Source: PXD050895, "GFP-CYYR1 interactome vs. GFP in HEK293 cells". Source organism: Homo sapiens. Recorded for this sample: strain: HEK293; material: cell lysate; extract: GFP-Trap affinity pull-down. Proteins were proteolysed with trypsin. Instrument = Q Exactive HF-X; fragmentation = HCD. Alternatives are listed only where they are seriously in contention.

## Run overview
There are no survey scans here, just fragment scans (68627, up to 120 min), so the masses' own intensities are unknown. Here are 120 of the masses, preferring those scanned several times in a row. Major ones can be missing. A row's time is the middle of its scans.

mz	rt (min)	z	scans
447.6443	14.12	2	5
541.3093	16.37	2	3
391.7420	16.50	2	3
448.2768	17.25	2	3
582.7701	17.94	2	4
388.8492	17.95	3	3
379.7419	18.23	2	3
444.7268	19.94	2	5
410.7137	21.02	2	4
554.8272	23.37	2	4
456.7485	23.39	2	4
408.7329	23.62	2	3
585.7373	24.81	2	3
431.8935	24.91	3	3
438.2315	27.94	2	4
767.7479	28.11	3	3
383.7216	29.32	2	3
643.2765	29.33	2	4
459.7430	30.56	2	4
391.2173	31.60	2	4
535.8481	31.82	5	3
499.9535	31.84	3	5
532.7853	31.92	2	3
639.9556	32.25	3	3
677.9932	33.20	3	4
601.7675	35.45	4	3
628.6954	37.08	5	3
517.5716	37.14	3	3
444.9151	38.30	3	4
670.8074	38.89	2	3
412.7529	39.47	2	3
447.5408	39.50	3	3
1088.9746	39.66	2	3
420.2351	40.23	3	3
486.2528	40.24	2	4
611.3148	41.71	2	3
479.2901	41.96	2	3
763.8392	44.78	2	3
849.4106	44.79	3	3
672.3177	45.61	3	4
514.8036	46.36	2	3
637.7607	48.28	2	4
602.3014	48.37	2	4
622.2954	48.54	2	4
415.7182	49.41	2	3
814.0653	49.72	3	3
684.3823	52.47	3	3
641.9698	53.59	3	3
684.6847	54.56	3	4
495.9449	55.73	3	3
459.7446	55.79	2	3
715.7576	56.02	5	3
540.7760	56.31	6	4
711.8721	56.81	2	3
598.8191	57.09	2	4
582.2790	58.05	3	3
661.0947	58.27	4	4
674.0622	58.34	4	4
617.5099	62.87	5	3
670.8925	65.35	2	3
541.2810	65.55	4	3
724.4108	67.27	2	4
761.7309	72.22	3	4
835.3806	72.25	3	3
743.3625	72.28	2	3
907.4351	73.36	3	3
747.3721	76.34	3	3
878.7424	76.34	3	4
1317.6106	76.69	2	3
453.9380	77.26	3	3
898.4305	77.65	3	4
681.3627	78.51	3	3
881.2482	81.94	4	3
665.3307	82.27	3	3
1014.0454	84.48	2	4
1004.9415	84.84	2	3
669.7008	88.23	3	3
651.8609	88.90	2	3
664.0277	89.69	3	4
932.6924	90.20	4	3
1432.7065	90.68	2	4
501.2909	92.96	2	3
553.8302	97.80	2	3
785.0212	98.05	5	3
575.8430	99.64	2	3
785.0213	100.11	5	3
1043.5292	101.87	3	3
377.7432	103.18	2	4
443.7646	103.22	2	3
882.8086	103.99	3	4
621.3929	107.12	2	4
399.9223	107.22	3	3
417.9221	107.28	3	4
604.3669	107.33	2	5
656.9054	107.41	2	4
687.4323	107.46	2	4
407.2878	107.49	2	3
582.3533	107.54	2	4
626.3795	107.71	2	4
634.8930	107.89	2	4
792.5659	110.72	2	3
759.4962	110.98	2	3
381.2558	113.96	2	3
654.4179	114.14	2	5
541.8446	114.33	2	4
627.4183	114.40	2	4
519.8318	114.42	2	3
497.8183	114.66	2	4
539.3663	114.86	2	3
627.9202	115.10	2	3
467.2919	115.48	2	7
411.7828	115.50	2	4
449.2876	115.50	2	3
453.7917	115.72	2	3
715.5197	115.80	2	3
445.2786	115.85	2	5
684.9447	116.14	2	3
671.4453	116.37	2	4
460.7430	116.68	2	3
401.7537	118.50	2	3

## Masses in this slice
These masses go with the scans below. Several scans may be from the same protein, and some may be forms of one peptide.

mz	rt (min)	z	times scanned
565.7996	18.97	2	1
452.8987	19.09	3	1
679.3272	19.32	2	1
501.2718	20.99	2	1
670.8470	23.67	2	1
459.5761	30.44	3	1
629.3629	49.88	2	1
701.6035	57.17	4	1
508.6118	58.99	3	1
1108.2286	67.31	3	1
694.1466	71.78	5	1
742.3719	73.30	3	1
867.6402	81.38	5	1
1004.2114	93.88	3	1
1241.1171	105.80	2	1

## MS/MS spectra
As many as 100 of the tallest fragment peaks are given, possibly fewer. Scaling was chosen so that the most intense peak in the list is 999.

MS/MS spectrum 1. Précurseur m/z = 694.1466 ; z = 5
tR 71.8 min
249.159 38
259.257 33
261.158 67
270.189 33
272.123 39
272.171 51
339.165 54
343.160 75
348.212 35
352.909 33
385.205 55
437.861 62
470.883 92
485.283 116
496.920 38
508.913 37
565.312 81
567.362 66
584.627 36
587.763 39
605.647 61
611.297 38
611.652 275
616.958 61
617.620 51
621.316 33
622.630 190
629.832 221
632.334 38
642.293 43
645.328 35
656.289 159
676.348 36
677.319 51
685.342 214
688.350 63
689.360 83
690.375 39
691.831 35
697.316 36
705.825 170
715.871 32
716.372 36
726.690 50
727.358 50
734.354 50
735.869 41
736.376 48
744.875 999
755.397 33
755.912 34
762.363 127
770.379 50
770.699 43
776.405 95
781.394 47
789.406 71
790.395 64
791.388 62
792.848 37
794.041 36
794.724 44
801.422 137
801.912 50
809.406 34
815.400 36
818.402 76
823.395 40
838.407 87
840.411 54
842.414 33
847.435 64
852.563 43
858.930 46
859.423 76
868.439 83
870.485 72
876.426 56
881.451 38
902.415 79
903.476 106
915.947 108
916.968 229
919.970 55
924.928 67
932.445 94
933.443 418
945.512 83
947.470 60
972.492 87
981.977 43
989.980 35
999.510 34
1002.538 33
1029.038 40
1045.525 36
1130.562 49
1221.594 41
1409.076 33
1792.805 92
Ion assignments: y13 2+ (744.875), b16 2+ (933.443), y11 2+ (629.832), y12-H2O 2+ (685.342), b16 3+ (622.630), b12 2+ (705.825), b11 2+ (656.289), y14 2+ (801.422), b13 2+ (762.363), y16 2+ (915.947), b12 3+ (470.883), y17 2+ (972.492), y10 2+ (565.312), LND internal (343.160), b16-NH3 2+ (924.928), b11 3+ (437.861), PSSL internal (385.205), y13-H2O 2+ isotope (736.376), y15 2+ (858.930), y13-H2O 2+ (735.869), y18 2+ (1029.038), b10 2+ (587.763), PSS internal (272.123), y13 3+ (496.920), b12-NH3 2+ (697.316), b17 2+ (989.980), y11-NH3 2+ (621.316)
Best hit: KGEREEMQDAHVILNDITEECRPPSSLITR
Posterior probability: 90%
Protein: Integrin-linked kinase-associated serine/threonine phosphatase 2C (ILKAP, Q9H0C8)

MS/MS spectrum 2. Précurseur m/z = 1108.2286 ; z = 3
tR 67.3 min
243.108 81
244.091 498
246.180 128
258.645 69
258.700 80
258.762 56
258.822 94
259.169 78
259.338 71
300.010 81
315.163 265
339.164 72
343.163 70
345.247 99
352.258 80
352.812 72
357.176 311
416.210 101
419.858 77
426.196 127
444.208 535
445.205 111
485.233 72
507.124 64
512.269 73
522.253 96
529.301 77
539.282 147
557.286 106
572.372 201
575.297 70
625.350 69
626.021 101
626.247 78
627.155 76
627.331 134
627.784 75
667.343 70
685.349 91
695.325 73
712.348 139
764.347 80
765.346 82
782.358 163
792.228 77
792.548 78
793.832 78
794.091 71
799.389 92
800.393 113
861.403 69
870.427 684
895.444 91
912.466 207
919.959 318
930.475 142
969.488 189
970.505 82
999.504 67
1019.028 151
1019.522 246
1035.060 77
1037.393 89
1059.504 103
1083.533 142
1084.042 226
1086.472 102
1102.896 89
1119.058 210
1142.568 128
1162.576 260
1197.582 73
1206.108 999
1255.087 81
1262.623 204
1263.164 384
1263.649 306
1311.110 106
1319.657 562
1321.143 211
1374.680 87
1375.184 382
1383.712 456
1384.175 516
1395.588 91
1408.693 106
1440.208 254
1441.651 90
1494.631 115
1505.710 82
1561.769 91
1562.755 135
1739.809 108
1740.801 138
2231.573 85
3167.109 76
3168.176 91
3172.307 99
Ion assignments: y22 2+ (1206.108), y15 2+ (870.427), y24 2+ (1319.657), b4 (444.208), NE internal (244.091), y25 2+ (1383.712), y25-NH3 2+ (1375.184), y16 2+ (919.959), NEL internal (357.176), b3 (315.163), y21 2+ (1162.576), b26 2+ (1440.208), y18 2+ isotope (1019.522), y19 2+ isotope (1084.042), y20 2+ (1119.058), b8 (912.466), y23 2+ (1262.623), y5 (572.372), y17 2+ (969.488), b7-NH3 (782.358), y18 2+ (1019.028), b5-H2O (539.282), y8 (930.475), y19 2+ (1083.533), y2 (246.180), y10 (1142.568), b4-H2O (426.196), b5 (557.286), a4 (416.210), y3 (345.247), b7 (799.389), b6 (685.349), b8-NH3 (895.444), y28 2+ (1561.769), y25-H2O 2+ (1374.680), QN internal (243.108), y22-NH3 2+ (1197.582), NELQ internal (485.233), NEL-H2O internal (339.164), b6-H2O (667.343), b9 (999.504)
Best hit: TVNELQNLSSAEVVVPRDQTPDENDQVVVK
Posterior probability: 99%
Protein: Insulin-like growth factor 2 mRNA-binding protein 3 (IGF2BP3, O00425)

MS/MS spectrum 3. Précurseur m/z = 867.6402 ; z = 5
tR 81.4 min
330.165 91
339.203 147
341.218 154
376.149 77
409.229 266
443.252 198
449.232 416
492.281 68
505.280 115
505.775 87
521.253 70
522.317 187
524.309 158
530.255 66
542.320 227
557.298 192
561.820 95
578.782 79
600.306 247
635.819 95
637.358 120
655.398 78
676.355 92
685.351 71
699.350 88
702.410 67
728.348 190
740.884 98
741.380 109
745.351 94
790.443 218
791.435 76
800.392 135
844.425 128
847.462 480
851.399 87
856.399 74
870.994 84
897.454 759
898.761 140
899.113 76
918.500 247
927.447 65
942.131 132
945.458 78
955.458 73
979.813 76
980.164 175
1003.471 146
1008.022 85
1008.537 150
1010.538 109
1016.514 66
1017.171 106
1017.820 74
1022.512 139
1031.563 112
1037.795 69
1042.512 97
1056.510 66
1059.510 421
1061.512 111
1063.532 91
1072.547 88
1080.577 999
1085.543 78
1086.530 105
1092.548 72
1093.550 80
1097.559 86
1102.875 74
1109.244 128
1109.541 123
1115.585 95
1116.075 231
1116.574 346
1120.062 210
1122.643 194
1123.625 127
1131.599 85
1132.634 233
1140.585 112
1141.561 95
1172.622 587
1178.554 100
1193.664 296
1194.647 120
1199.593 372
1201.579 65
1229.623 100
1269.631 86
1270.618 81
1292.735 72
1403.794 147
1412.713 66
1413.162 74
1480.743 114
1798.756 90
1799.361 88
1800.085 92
Ion assignments: y7 (897.454), b9 (1059.510), y7 2+ (449.232), y3 (409.229), y19-H2O 2+ (1120.062), y4 (522.317), PLQ internal (339.203), y26 3+ (1022.512), y6 (800.392), y24 3+ (942.131), b7 (844.425), y4-NH3 (505.280), y8 (1010.538), b6 (745.351), ESL internal (330.165), b12 2+ (699.350), y8 2+ (505.775), y9 (1097.559), b11 (1269.631), b10 2+ (578.782), b8 (945.458), PYD internal (376.149), y25 3+ (979.813), y28 3+ (1092.548), b9-H2O 2+ (521.253), b9 2+ (530.255), y24 2+ (1412.713), b8-H2O (927.447)
Best hit: KQPFEDVTNPLQIMYSVSQGHRPVINEESLPYDIPHR
Posterior probability: 90%
Protein: Receptor-interacting serine/threonine-protein kinase 2 (RIPK2, O43353)

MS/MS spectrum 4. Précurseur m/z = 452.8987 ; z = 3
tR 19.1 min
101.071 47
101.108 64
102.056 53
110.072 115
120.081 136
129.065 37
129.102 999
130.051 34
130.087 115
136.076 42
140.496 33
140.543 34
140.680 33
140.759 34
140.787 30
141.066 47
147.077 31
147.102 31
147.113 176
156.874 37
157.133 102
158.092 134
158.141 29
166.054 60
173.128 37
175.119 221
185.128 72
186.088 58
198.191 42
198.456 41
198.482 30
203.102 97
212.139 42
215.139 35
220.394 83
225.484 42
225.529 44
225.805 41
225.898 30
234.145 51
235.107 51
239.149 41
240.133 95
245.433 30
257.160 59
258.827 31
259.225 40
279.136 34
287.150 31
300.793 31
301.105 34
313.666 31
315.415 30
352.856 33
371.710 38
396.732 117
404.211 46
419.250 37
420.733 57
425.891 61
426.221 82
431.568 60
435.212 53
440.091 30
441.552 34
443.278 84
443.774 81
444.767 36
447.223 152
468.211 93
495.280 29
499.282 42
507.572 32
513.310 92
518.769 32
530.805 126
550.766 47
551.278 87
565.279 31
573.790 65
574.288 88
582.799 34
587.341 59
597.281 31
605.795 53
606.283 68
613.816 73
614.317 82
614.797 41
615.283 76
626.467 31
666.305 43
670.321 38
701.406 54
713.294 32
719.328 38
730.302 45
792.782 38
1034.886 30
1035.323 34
Ion assignments: y1-H2O (129.102), y1 (147.113), precursor-NH3 3+ (447.223), b2-H2O 2+ (120.081), y1-NH3 (130.087), b2-NH3 (240.133), y4 (468.211), y5-CH4SO (551.278), y5 (615.283), y10-NH3 2+ (606.283), a1 (101.108), precursor-CH4SO 3+ (431.568), b2 (257.160), E immonium (102.056), b10 2+ (605.795), Q immonium (101.071), y9 2+ (550.766), y4-CH4SO (404.211), y6 (730.302), y6-CH4SO (666.305), b4 (499.282), y10 2+ (614.797), b2-H2O (239.149), b6 2+ (371.710), y10-CH4SO 2+ (582.799), y6-NH3 (713.294), y9-CH4SO 2+ (518.769), y5-H2O (597.281)
Best hit: KQLEKDFSSM(ox)K
Posterior probability: 99%
Protein: Large ribosomal subunit protein uL3 (RPL3, P39023)

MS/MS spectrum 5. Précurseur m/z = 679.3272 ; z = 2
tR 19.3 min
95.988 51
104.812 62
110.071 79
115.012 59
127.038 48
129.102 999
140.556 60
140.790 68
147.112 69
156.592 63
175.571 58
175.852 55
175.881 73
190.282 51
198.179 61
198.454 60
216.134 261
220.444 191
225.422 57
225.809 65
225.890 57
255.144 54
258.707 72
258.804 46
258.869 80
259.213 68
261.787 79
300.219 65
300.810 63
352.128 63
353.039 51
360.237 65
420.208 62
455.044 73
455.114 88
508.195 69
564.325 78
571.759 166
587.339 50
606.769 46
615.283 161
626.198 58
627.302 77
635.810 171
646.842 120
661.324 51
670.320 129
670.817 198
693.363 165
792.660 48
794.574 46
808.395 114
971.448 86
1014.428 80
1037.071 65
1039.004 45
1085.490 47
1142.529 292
Ion assignments: y1-H2O (129.102), y10 (1142.529), b2 (216.134), precursor-NH3 2+ (670.817), y11 2+ (635.810), y10 2+ (571.759), y6 (693.363), precursor-H2O 2+ (670.320), y7 (808.395), y8 (971.448), y5 (564.325), y11-NH3 2+ (627.302), y1 (147.112), y3 (360.237), b3-H2O (255.144), y9 (1085.490)
Best hit: SKGNYDEGFGRK
Posterior probability: 99%
Protein: LIM domain-containing protein 2 (LIMD2, Q9BT23)

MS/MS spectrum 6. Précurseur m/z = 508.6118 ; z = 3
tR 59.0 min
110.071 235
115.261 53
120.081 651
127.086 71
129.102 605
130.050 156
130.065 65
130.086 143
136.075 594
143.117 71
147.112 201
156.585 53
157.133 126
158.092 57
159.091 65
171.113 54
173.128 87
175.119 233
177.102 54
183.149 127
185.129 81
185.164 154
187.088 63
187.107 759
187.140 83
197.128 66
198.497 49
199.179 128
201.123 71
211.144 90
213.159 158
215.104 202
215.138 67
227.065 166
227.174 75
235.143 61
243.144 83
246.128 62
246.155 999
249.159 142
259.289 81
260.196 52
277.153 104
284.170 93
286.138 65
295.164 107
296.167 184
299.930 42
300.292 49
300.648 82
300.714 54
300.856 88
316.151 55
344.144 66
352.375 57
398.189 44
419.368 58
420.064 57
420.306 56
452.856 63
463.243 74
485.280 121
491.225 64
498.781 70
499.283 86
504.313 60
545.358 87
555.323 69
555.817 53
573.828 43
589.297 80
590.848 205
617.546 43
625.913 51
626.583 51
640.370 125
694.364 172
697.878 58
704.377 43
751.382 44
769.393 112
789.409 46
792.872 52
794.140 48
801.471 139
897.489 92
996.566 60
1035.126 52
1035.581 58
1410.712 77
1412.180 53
Ion assignments: y1-H2O (129.102), H immonium (110.071), y10 2+ (590.848), y1 (147.112), b2-H2O (227.065), b1 (130.050), y1-NH3 (130.086), y11 2+ (640.370), y6 (769.393), y2 (284.170), y7 (897.489), y8 2+ isotope (499.283), y8 2+ (498.781), y9 2+ (555.323), b3 (344.144), W immonium (159.091), y8 (996.566), a3 (316.151), y6-H2O (751.382)
Best hit: (ac)-SDVAIVKEGWLHK
Posterior probability: 99%
Protein: RAC-alpha serine/threonine-protein kinase (AKT1, P31749)

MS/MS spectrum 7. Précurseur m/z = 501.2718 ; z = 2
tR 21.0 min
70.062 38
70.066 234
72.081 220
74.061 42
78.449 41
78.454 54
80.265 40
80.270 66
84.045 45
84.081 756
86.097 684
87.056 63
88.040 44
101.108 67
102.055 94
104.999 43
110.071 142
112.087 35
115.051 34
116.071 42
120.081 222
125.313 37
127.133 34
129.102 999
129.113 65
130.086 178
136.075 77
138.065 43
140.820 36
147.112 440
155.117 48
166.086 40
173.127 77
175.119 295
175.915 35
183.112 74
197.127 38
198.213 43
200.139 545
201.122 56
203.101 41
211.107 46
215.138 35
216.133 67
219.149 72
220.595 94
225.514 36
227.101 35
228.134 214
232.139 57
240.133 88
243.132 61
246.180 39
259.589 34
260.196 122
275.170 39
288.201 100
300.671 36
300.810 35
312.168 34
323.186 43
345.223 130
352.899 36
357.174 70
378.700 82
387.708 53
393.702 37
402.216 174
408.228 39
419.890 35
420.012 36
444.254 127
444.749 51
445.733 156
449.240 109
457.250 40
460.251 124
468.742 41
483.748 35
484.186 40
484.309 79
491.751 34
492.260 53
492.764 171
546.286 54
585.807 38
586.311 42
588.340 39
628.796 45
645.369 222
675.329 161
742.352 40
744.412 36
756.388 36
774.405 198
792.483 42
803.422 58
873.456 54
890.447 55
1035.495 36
Ion assignments: K-NH3 immonium (84.081), L/I immonium (86.097), a2 (200.139), y1 (175.119), y6 (645.369), b2 (228.134), y7 (774.405), precursor-NH3 2+ (492.764), y3 (345.223), y8 2+ (444.254), y4 (460.251), E immonium (102.055), y7-H2O 2+ (378.700), b3 (357.174), K immonium (101.108), R immonium (129.113), a1 (87.056), y2 (232.139), precursor-H2O 2+ (492.260), y7 2+ (387.708), b2-NH3 (211.107), E-H2O immonium (84.045), D immonium (88.040), y6 2+ (323.186), y5 (588.340), y7-H2O (756.388), R-NH3 immonium (112.087)
Best hit: NLEGKDIGR
Posterior probability: 99%
Protein: DNA repair and recombination protein RAD54B (RAD54B, Q9Y620)

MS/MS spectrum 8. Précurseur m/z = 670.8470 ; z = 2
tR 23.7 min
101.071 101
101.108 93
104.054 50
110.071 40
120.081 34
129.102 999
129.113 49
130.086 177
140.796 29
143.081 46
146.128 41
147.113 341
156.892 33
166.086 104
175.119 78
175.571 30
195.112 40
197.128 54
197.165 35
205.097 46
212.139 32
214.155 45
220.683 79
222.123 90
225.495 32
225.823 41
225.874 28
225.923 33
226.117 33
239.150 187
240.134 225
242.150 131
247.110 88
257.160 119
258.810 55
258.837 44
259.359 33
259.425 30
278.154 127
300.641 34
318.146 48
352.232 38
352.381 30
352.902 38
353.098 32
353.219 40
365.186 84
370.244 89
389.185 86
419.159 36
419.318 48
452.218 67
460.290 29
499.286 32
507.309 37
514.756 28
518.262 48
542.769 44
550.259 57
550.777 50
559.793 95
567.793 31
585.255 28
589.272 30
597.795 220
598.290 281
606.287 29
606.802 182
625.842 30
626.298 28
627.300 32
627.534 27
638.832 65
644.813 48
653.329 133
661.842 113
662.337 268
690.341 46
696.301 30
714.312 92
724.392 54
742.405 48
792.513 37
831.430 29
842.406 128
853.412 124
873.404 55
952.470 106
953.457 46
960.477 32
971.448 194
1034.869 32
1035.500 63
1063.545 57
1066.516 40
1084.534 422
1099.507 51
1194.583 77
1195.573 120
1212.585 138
Relative to scan 4, the neutral mass is about 15.99 Da lighter. Recurring here: scan 4's b2, b4 and y1. Shifted by that mass, divided by the ion's charge: scan 4's b10 2+ to 597.795, y4 to 452.218, y6 to 714.312, y9 2+ to 542.769, y10 2+ to 606.802.
Ion assignments: y1-H2O (129.102), y9 (1084.534), y1 (147.113), y10-NH3 2+ (598.290), precursor-NH3 2+ (662.337), b2-NH3 (240.134), b10 2+ (597.795), y8 (971.448), b2-H2O (239.150), y10 2+ (606.802), y1-NH3 (130.086), y10 (1212.585), QL internal (242.150), y7 (842.406), y2 (278.154), y10-NH3 (1195.573), b2 (257.160), precursor-H2O 2+ (661.842), Q immonium (101.071), a1 (101.108), y6 (714.312), b3 (370.244), y3 (365.186), b10 (1194.583), y4 (452.218), b9 (1063.545), b6-H2O (724.392), M immonium (104.054), b6 (742.405), QL-CO internal (214.155), y9 2+ (542.769), y9-H2O (1066.516), b3-NH3 (353.219), b3-H2O (352.232), F immonium (120.081), b4 (499.286), y6-H2O (696.301)
Best hit: KQLEKDFSSMK
Posterior probability: 99%
Protein: Large ribosomal subunit protein uL3 (RPL3, P39023)

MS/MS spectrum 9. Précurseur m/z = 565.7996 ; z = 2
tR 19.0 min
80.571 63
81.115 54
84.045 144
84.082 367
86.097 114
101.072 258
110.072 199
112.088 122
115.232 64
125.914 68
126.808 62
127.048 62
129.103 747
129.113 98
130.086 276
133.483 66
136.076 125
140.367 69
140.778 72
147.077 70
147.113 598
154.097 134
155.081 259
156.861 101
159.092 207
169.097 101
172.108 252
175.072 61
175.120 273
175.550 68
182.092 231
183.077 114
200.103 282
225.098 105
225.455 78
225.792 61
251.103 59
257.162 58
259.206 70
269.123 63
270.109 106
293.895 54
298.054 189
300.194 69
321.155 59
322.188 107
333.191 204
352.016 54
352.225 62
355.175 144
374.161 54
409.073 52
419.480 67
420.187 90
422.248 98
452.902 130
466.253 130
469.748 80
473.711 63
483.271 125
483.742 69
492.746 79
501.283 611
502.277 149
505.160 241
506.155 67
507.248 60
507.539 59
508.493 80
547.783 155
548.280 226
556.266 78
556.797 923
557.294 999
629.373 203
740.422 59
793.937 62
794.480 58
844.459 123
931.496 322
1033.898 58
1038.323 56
Ion assignments: precursor-NH3 2+ (557.294), precursor-H2O 2+ (556.797), y1-H2O (129.103), y4 (501.283), y1 (147.113), K-NH3 immonium (84.082), y8 (931.496), b2 (200.103), y1-NH3 (130.086), a1 (101.072), a2 (172.108), b2-H2O (182.092), W immonium (159.092), y2 (333.191), y5 (629.373), Q-NH3 immonium (84.045), PAW internal (355.175), y8 2+ (466.253), y4-H2O (483.271), y7 (844.459), b2-NH3 (183.077), b3-NH3 (270.109), PA internal (169.097), b9 2+ (492.746), SS-CO internal (147.077), b9-H2O 2+ (483.742), b3-H2O (269.123), SS internal (175.072), QK internal (257.162), b4 (374.161)
Best hit: QASSQKPAWK
Posterior probability: 99%
Protein: Integrin-linked kinase-associated serine/threonine phosphatase 2C (ILKAP, Q9H0C8)

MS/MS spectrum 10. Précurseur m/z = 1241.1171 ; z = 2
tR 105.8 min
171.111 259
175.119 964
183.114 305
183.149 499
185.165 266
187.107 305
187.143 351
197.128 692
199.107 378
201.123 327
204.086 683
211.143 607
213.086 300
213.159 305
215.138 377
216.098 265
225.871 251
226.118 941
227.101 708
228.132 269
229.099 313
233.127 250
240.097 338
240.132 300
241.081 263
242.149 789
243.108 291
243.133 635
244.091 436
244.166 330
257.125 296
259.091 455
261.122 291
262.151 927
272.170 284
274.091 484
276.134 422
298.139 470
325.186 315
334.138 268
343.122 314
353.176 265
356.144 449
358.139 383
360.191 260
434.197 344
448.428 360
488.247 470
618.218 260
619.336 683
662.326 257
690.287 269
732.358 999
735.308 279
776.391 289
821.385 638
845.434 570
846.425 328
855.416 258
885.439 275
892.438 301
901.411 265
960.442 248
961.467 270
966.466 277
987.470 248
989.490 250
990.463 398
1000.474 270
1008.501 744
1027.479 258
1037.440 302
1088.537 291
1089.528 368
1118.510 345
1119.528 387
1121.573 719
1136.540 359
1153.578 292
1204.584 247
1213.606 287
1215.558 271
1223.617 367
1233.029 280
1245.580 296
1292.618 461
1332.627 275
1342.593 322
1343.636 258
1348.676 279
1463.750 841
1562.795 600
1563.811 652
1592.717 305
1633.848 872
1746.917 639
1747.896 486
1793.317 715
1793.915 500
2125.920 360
Ion assignments: y7 (732.358), y1 (175.119), y2 (262.151), y15 (1633.848), y13 (1463.750), y9 (1008.501), y10 (1121.573), y14 isotope (1563.811), y16 (1746.917), y14 (1562.795), y8 (845.434), y4 (434.197), b4-H2O (343.122), b8 (735.308), b11-H2O (1000.474), b10-H2O (901.411), b7-H2O (618.218), b14-NH3 (1343.636)
Best hit: DGSTATCVLAVDNILYIANLGDSR
Posterior probability: 90%
Protein: Integrin-linked kinase-associated serine/threonine phosphatase 2C (ILKAP, Q9H0C8)

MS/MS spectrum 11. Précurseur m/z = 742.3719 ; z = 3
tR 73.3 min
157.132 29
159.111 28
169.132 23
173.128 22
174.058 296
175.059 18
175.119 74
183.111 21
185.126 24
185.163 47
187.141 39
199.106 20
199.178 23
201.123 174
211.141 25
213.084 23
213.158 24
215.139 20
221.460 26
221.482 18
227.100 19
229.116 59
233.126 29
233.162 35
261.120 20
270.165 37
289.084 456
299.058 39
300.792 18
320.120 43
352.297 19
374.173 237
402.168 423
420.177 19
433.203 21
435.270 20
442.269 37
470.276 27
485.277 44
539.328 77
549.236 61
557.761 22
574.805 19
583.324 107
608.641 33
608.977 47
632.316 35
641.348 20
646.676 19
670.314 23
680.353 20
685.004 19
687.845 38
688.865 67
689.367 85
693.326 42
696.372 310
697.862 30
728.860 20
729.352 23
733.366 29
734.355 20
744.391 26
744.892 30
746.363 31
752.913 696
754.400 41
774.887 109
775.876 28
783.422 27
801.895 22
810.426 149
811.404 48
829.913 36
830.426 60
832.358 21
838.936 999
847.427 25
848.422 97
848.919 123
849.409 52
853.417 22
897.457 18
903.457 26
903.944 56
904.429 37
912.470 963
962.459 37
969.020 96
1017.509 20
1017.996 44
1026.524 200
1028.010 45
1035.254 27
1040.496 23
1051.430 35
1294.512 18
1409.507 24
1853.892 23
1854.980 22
Ion assignments: y16 2+ (838.936), y17 2+ (912.470), y14 2+ (752.913), b2 (289.084), b3 (402.168), y13 2+ (696.372), b1 (174.058), a3 (374.173), y19 2+ (1026.524), DL-CO internal (201.123), y15 2+ (810.426), y11 2+ (583.324), y18 2+ (969.020), b4 (549.236), y16-NH3 2+ (830.426), DL internal (229.116), y9 2+ (470.276), y17-H2O 2+ (903.457), PE-CO internal (199.106), y11-NH3 2+ (574.805), PE internal (227.100), b1 isotope (175.059)
Best hit: (ac)-MDLFGDLPEPERSPRPAAGK
Posterior probability: 90%
Protein: Integrin-linked kinase-associated serine/threonine phosphatase 2C (ILKAP, Q9H0C8)

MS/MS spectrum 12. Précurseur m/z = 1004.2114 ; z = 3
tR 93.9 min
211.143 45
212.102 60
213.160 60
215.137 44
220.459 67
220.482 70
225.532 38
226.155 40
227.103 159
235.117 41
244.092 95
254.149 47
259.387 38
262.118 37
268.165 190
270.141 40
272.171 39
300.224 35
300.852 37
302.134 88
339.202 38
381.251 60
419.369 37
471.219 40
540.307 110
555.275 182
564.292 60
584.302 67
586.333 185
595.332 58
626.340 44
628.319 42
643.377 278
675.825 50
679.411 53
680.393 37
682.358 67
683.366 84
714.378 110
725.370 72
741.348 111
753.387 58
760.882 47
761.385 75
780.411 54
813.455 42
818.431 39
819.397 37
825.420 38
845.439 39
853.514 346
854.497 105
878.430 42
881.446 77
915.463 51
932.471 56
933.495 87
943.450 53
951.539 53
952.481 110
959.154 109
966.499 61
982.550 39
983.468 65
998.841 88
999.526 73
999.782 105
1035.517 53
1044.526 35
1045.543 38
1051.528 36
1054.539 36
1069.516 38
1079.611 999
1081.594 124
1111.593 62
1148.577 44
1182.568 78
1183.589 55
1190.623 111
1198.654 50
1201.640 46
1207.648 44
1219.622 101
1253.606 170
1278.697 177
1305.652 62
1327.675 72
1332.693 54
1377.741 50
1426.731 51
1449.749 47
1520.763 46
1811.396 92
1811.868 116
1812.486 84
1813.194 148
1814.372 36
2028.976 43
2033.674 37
Ion assignments: y11 (1079.611), y9 (853.514), y7 (643.377), APV internal (268.165), b6 (555.275), y13 (1278.697), b12 (1253.606), y12-NH3 (1190.623), b7 (741.348), y11 2+ (540.307), b3 (302.134), b11 (1182.568), b9 (983.468), PVAL internal (381.251), y12-H2O 2+ (595.332), y14 (1377.741), b14 (1449.749), PGV internal (254.149), b15 (1520.763), y7-NH3 (626.340), y12 (1207.648), y10 (982.550), APVA internal (339.202), y14-H2O 2+ (680.393), b10 (1054.539)
Best hit: TAEPGVWLEAQAPVALVAQPEPLPATAGVK
Posterior probability: 99%
Protein: Kinesin-like protein KIF17 (KIF17, Q9P2E2)

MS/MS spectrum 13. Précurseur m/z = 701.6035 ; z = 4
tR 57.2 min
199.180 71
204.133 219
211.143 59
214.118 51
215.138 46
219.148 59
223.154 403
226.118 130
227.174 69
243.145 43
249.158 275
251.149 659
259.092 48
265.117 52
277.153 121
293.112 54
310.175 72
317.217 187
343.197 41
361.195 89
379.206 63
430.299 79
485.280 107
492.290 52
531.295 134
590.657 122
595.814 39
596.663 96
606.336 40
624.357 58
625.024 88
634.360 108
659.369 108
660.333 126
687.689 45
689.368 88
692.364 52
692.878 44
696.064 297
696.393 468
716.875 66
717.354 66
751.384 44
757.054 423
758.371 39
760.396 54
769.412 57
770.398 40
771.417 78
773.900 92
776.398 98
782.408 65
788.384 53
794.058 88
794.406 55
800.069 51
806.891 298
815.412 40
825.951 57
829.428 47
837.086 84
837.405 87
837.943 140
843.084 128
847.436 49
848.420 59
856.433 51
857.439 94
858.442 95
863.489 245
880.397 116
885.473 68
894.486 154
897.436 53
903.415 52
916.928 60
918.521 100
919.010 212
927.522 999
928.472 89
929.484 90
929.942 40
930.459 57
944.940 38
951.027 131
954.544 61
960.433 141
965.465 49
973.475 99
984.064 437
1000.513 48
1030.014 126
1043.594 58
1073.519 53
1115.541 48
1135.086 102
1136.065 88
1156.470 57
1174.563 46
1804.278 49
Ion assignments: y20 3+ (757.054), a2 (249.158), y22 3+ (843.084), y18 2+ (1030.014), b2 (277.153), y20 2+ (1135.086), y17 2+ (973.475), y16 2+ (916.928), y23 3+ (897.436), y21 3+ (800.069)
Best hit: IYEEPIILSREPSASEEEKELGER
Posterior probability: 90%
Protein: DNA repair and recombination protein RAD54B (RAD54B, Q9Y620)
Looks chimeric with: HLQLAIRNDEELNKLLGK [z=3] - y2 (204.133), b2 (251.149), y3 (317.217), b3 (379.206), y4 (430.299), b4 (492.290)

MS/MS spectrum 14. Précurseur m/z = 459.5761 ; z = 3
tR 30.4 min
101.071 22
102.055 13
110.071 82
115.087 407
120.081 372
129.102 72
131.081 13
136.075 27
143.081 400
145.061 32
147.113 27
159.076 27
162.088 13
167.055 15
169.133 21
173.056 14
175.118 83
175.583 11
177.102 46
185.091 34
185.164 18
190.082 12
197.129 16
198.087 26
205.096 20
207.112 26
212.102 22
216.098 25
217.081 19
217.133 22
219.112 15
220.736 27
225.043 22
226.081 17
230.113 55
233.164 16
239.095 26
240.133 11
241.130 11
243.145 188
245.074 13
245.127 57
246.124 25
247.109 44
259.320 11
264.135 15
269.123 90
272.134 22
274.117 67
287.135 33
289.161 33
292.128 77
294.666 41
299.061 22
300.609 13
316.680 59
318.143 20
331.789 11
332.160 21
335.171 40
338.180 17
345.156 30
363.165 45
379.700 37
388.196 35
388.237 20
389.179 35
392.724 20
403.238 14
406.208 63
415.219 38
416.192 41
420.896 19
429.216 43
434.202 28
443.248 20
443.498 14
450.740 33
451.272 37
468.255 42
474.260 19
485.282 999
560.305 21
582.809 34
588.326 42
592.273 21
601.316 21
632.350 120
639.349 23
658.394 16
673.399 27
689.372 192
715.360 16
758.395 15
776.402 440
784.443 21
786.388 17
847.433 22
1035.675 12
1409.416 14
Ion assignments: y1 (175.118), H immonium (110.071), b4 (429.216), y4 (588.326), y4 2+ (294.666), y3 (451.272), a2 (145.061), Y immonium (136.075), Q immonium (101.071), b5 (592.273), y6 (784.443), y6 2+ (392.724), y7 2+ (474.260), y2 (338.180), b2 (173.056)
Best hit: DGQKYPVHIYR at M+1
Posterior probability: 80%
Protein: DNA repair and recombination protein RAD54B (RAD54B, Q9Y620), if the peptide is right

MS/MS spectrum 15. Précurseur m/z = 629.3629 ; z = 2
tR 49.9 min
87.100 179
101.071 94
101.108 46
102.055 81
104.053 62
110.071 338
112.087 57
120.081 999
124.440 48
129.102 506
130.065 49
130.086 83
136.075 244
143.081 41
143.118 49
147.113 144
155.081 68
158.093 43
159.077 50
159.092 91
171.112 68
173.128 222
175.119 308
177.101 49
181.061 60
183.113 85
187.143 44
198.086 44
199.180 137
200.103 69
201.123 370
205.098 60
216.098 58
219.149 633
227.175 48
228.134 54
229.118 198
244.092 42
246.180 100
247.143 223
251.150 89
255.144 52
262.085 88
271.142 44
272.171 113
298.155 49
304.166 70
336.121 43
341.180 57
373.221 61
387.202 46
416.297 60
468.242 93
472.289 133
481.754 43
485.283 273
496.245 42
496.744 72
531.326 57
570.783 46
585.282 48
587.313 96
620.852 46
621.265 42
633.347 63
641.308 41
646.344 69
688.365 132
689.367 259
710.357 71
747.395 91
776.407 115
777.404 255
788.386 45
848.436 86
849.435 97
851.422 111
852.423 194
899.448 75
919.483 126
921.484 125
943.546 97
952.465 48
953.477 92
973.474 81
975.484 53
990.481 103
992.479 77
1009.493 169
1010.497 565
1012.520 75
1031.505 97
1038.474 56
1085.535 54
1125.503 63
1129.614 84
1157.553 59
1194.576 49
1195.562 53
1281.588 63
Ion assignments: y1-H2O (129.102), y1 (147.113), y2 (246.180), y9 (943.546), W immonium (159.092), y10 (1129.614), y1-NH3 (130.086), E immonium (102.055), b8 (899.448), b2-NH3 (298.155), a1 (101.108), precursor-NH3 2+ (620.852)
Best hit: KWEGDAVLIVK
Posterior probability: 90%
Protein: DNA repair and recombination protein RAD54B (RAD54B, Q9Y620)

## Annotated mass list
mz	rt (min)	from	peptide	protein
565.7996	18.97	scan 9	QASSQKPAWK	ILKAP
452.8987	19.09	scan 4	KQLEKDFSSM(ox)K	RPL3
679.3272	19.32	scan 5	SKGNYDEGFGRK	LIMD2
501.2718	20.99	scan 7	NLEGKDIGR	RAD54B
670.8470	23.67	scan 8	KQLEKDFSSMK	RPL3
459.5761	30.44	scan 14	DGQKYPVHIYR at M+1 (uncertain)	RAD54B, if the peptide is right
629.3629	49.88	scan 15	KWEGDAVLIVK	RAD54B
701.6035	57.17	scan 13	IYEEPIILSREPSASEEEKELGER	RAD54B
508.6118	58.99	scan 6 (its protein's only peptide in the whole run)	(ac)-SDVAIVKEGWLHK	AKT1 (rests on one peptide)
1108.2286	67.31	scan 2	TVNELQNLSSAEVVVPRDQTPDENDQVVVK	IGF2BP3
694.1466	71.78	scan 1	KGEREEMQDAHVILNDITEECRPPSSLITR	ILKAP
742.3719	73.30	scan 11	(ac)-MDLFGDLPEPERSPRPAAGK	ILKAP
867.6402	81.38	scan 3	KQPFEDVTNPLQIMYSVSQGHRPVINEESLPYDIPHR	RIPK2
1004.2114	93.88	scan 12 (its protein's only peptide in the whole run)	TAEPGVWLEAQAPVALVAQPEPLPATAGVK	KIF17 (rests on one peptide)
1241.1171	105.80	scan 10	DGSTATCVLAVDNILYIANLGDSR	ILKAP

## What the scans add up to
- Scans 1, 9, 10 and 11: 4 peptides of Integrin-linked kinase-associated serine/threonine phosphatase 2C (ILKAP, Q9H0C8). These scans cover residues 1-20, 115-144 and 205-238 of its 392 residues.
- Scans 7, 13 and 15: 3 peptides of DNA repair and recombination protein RAD54B (RAD54B, Q9Y620). These scans cover residues 140-150, 158-166 and 491-514 of its 910 residues. Scan 14 may belong here too.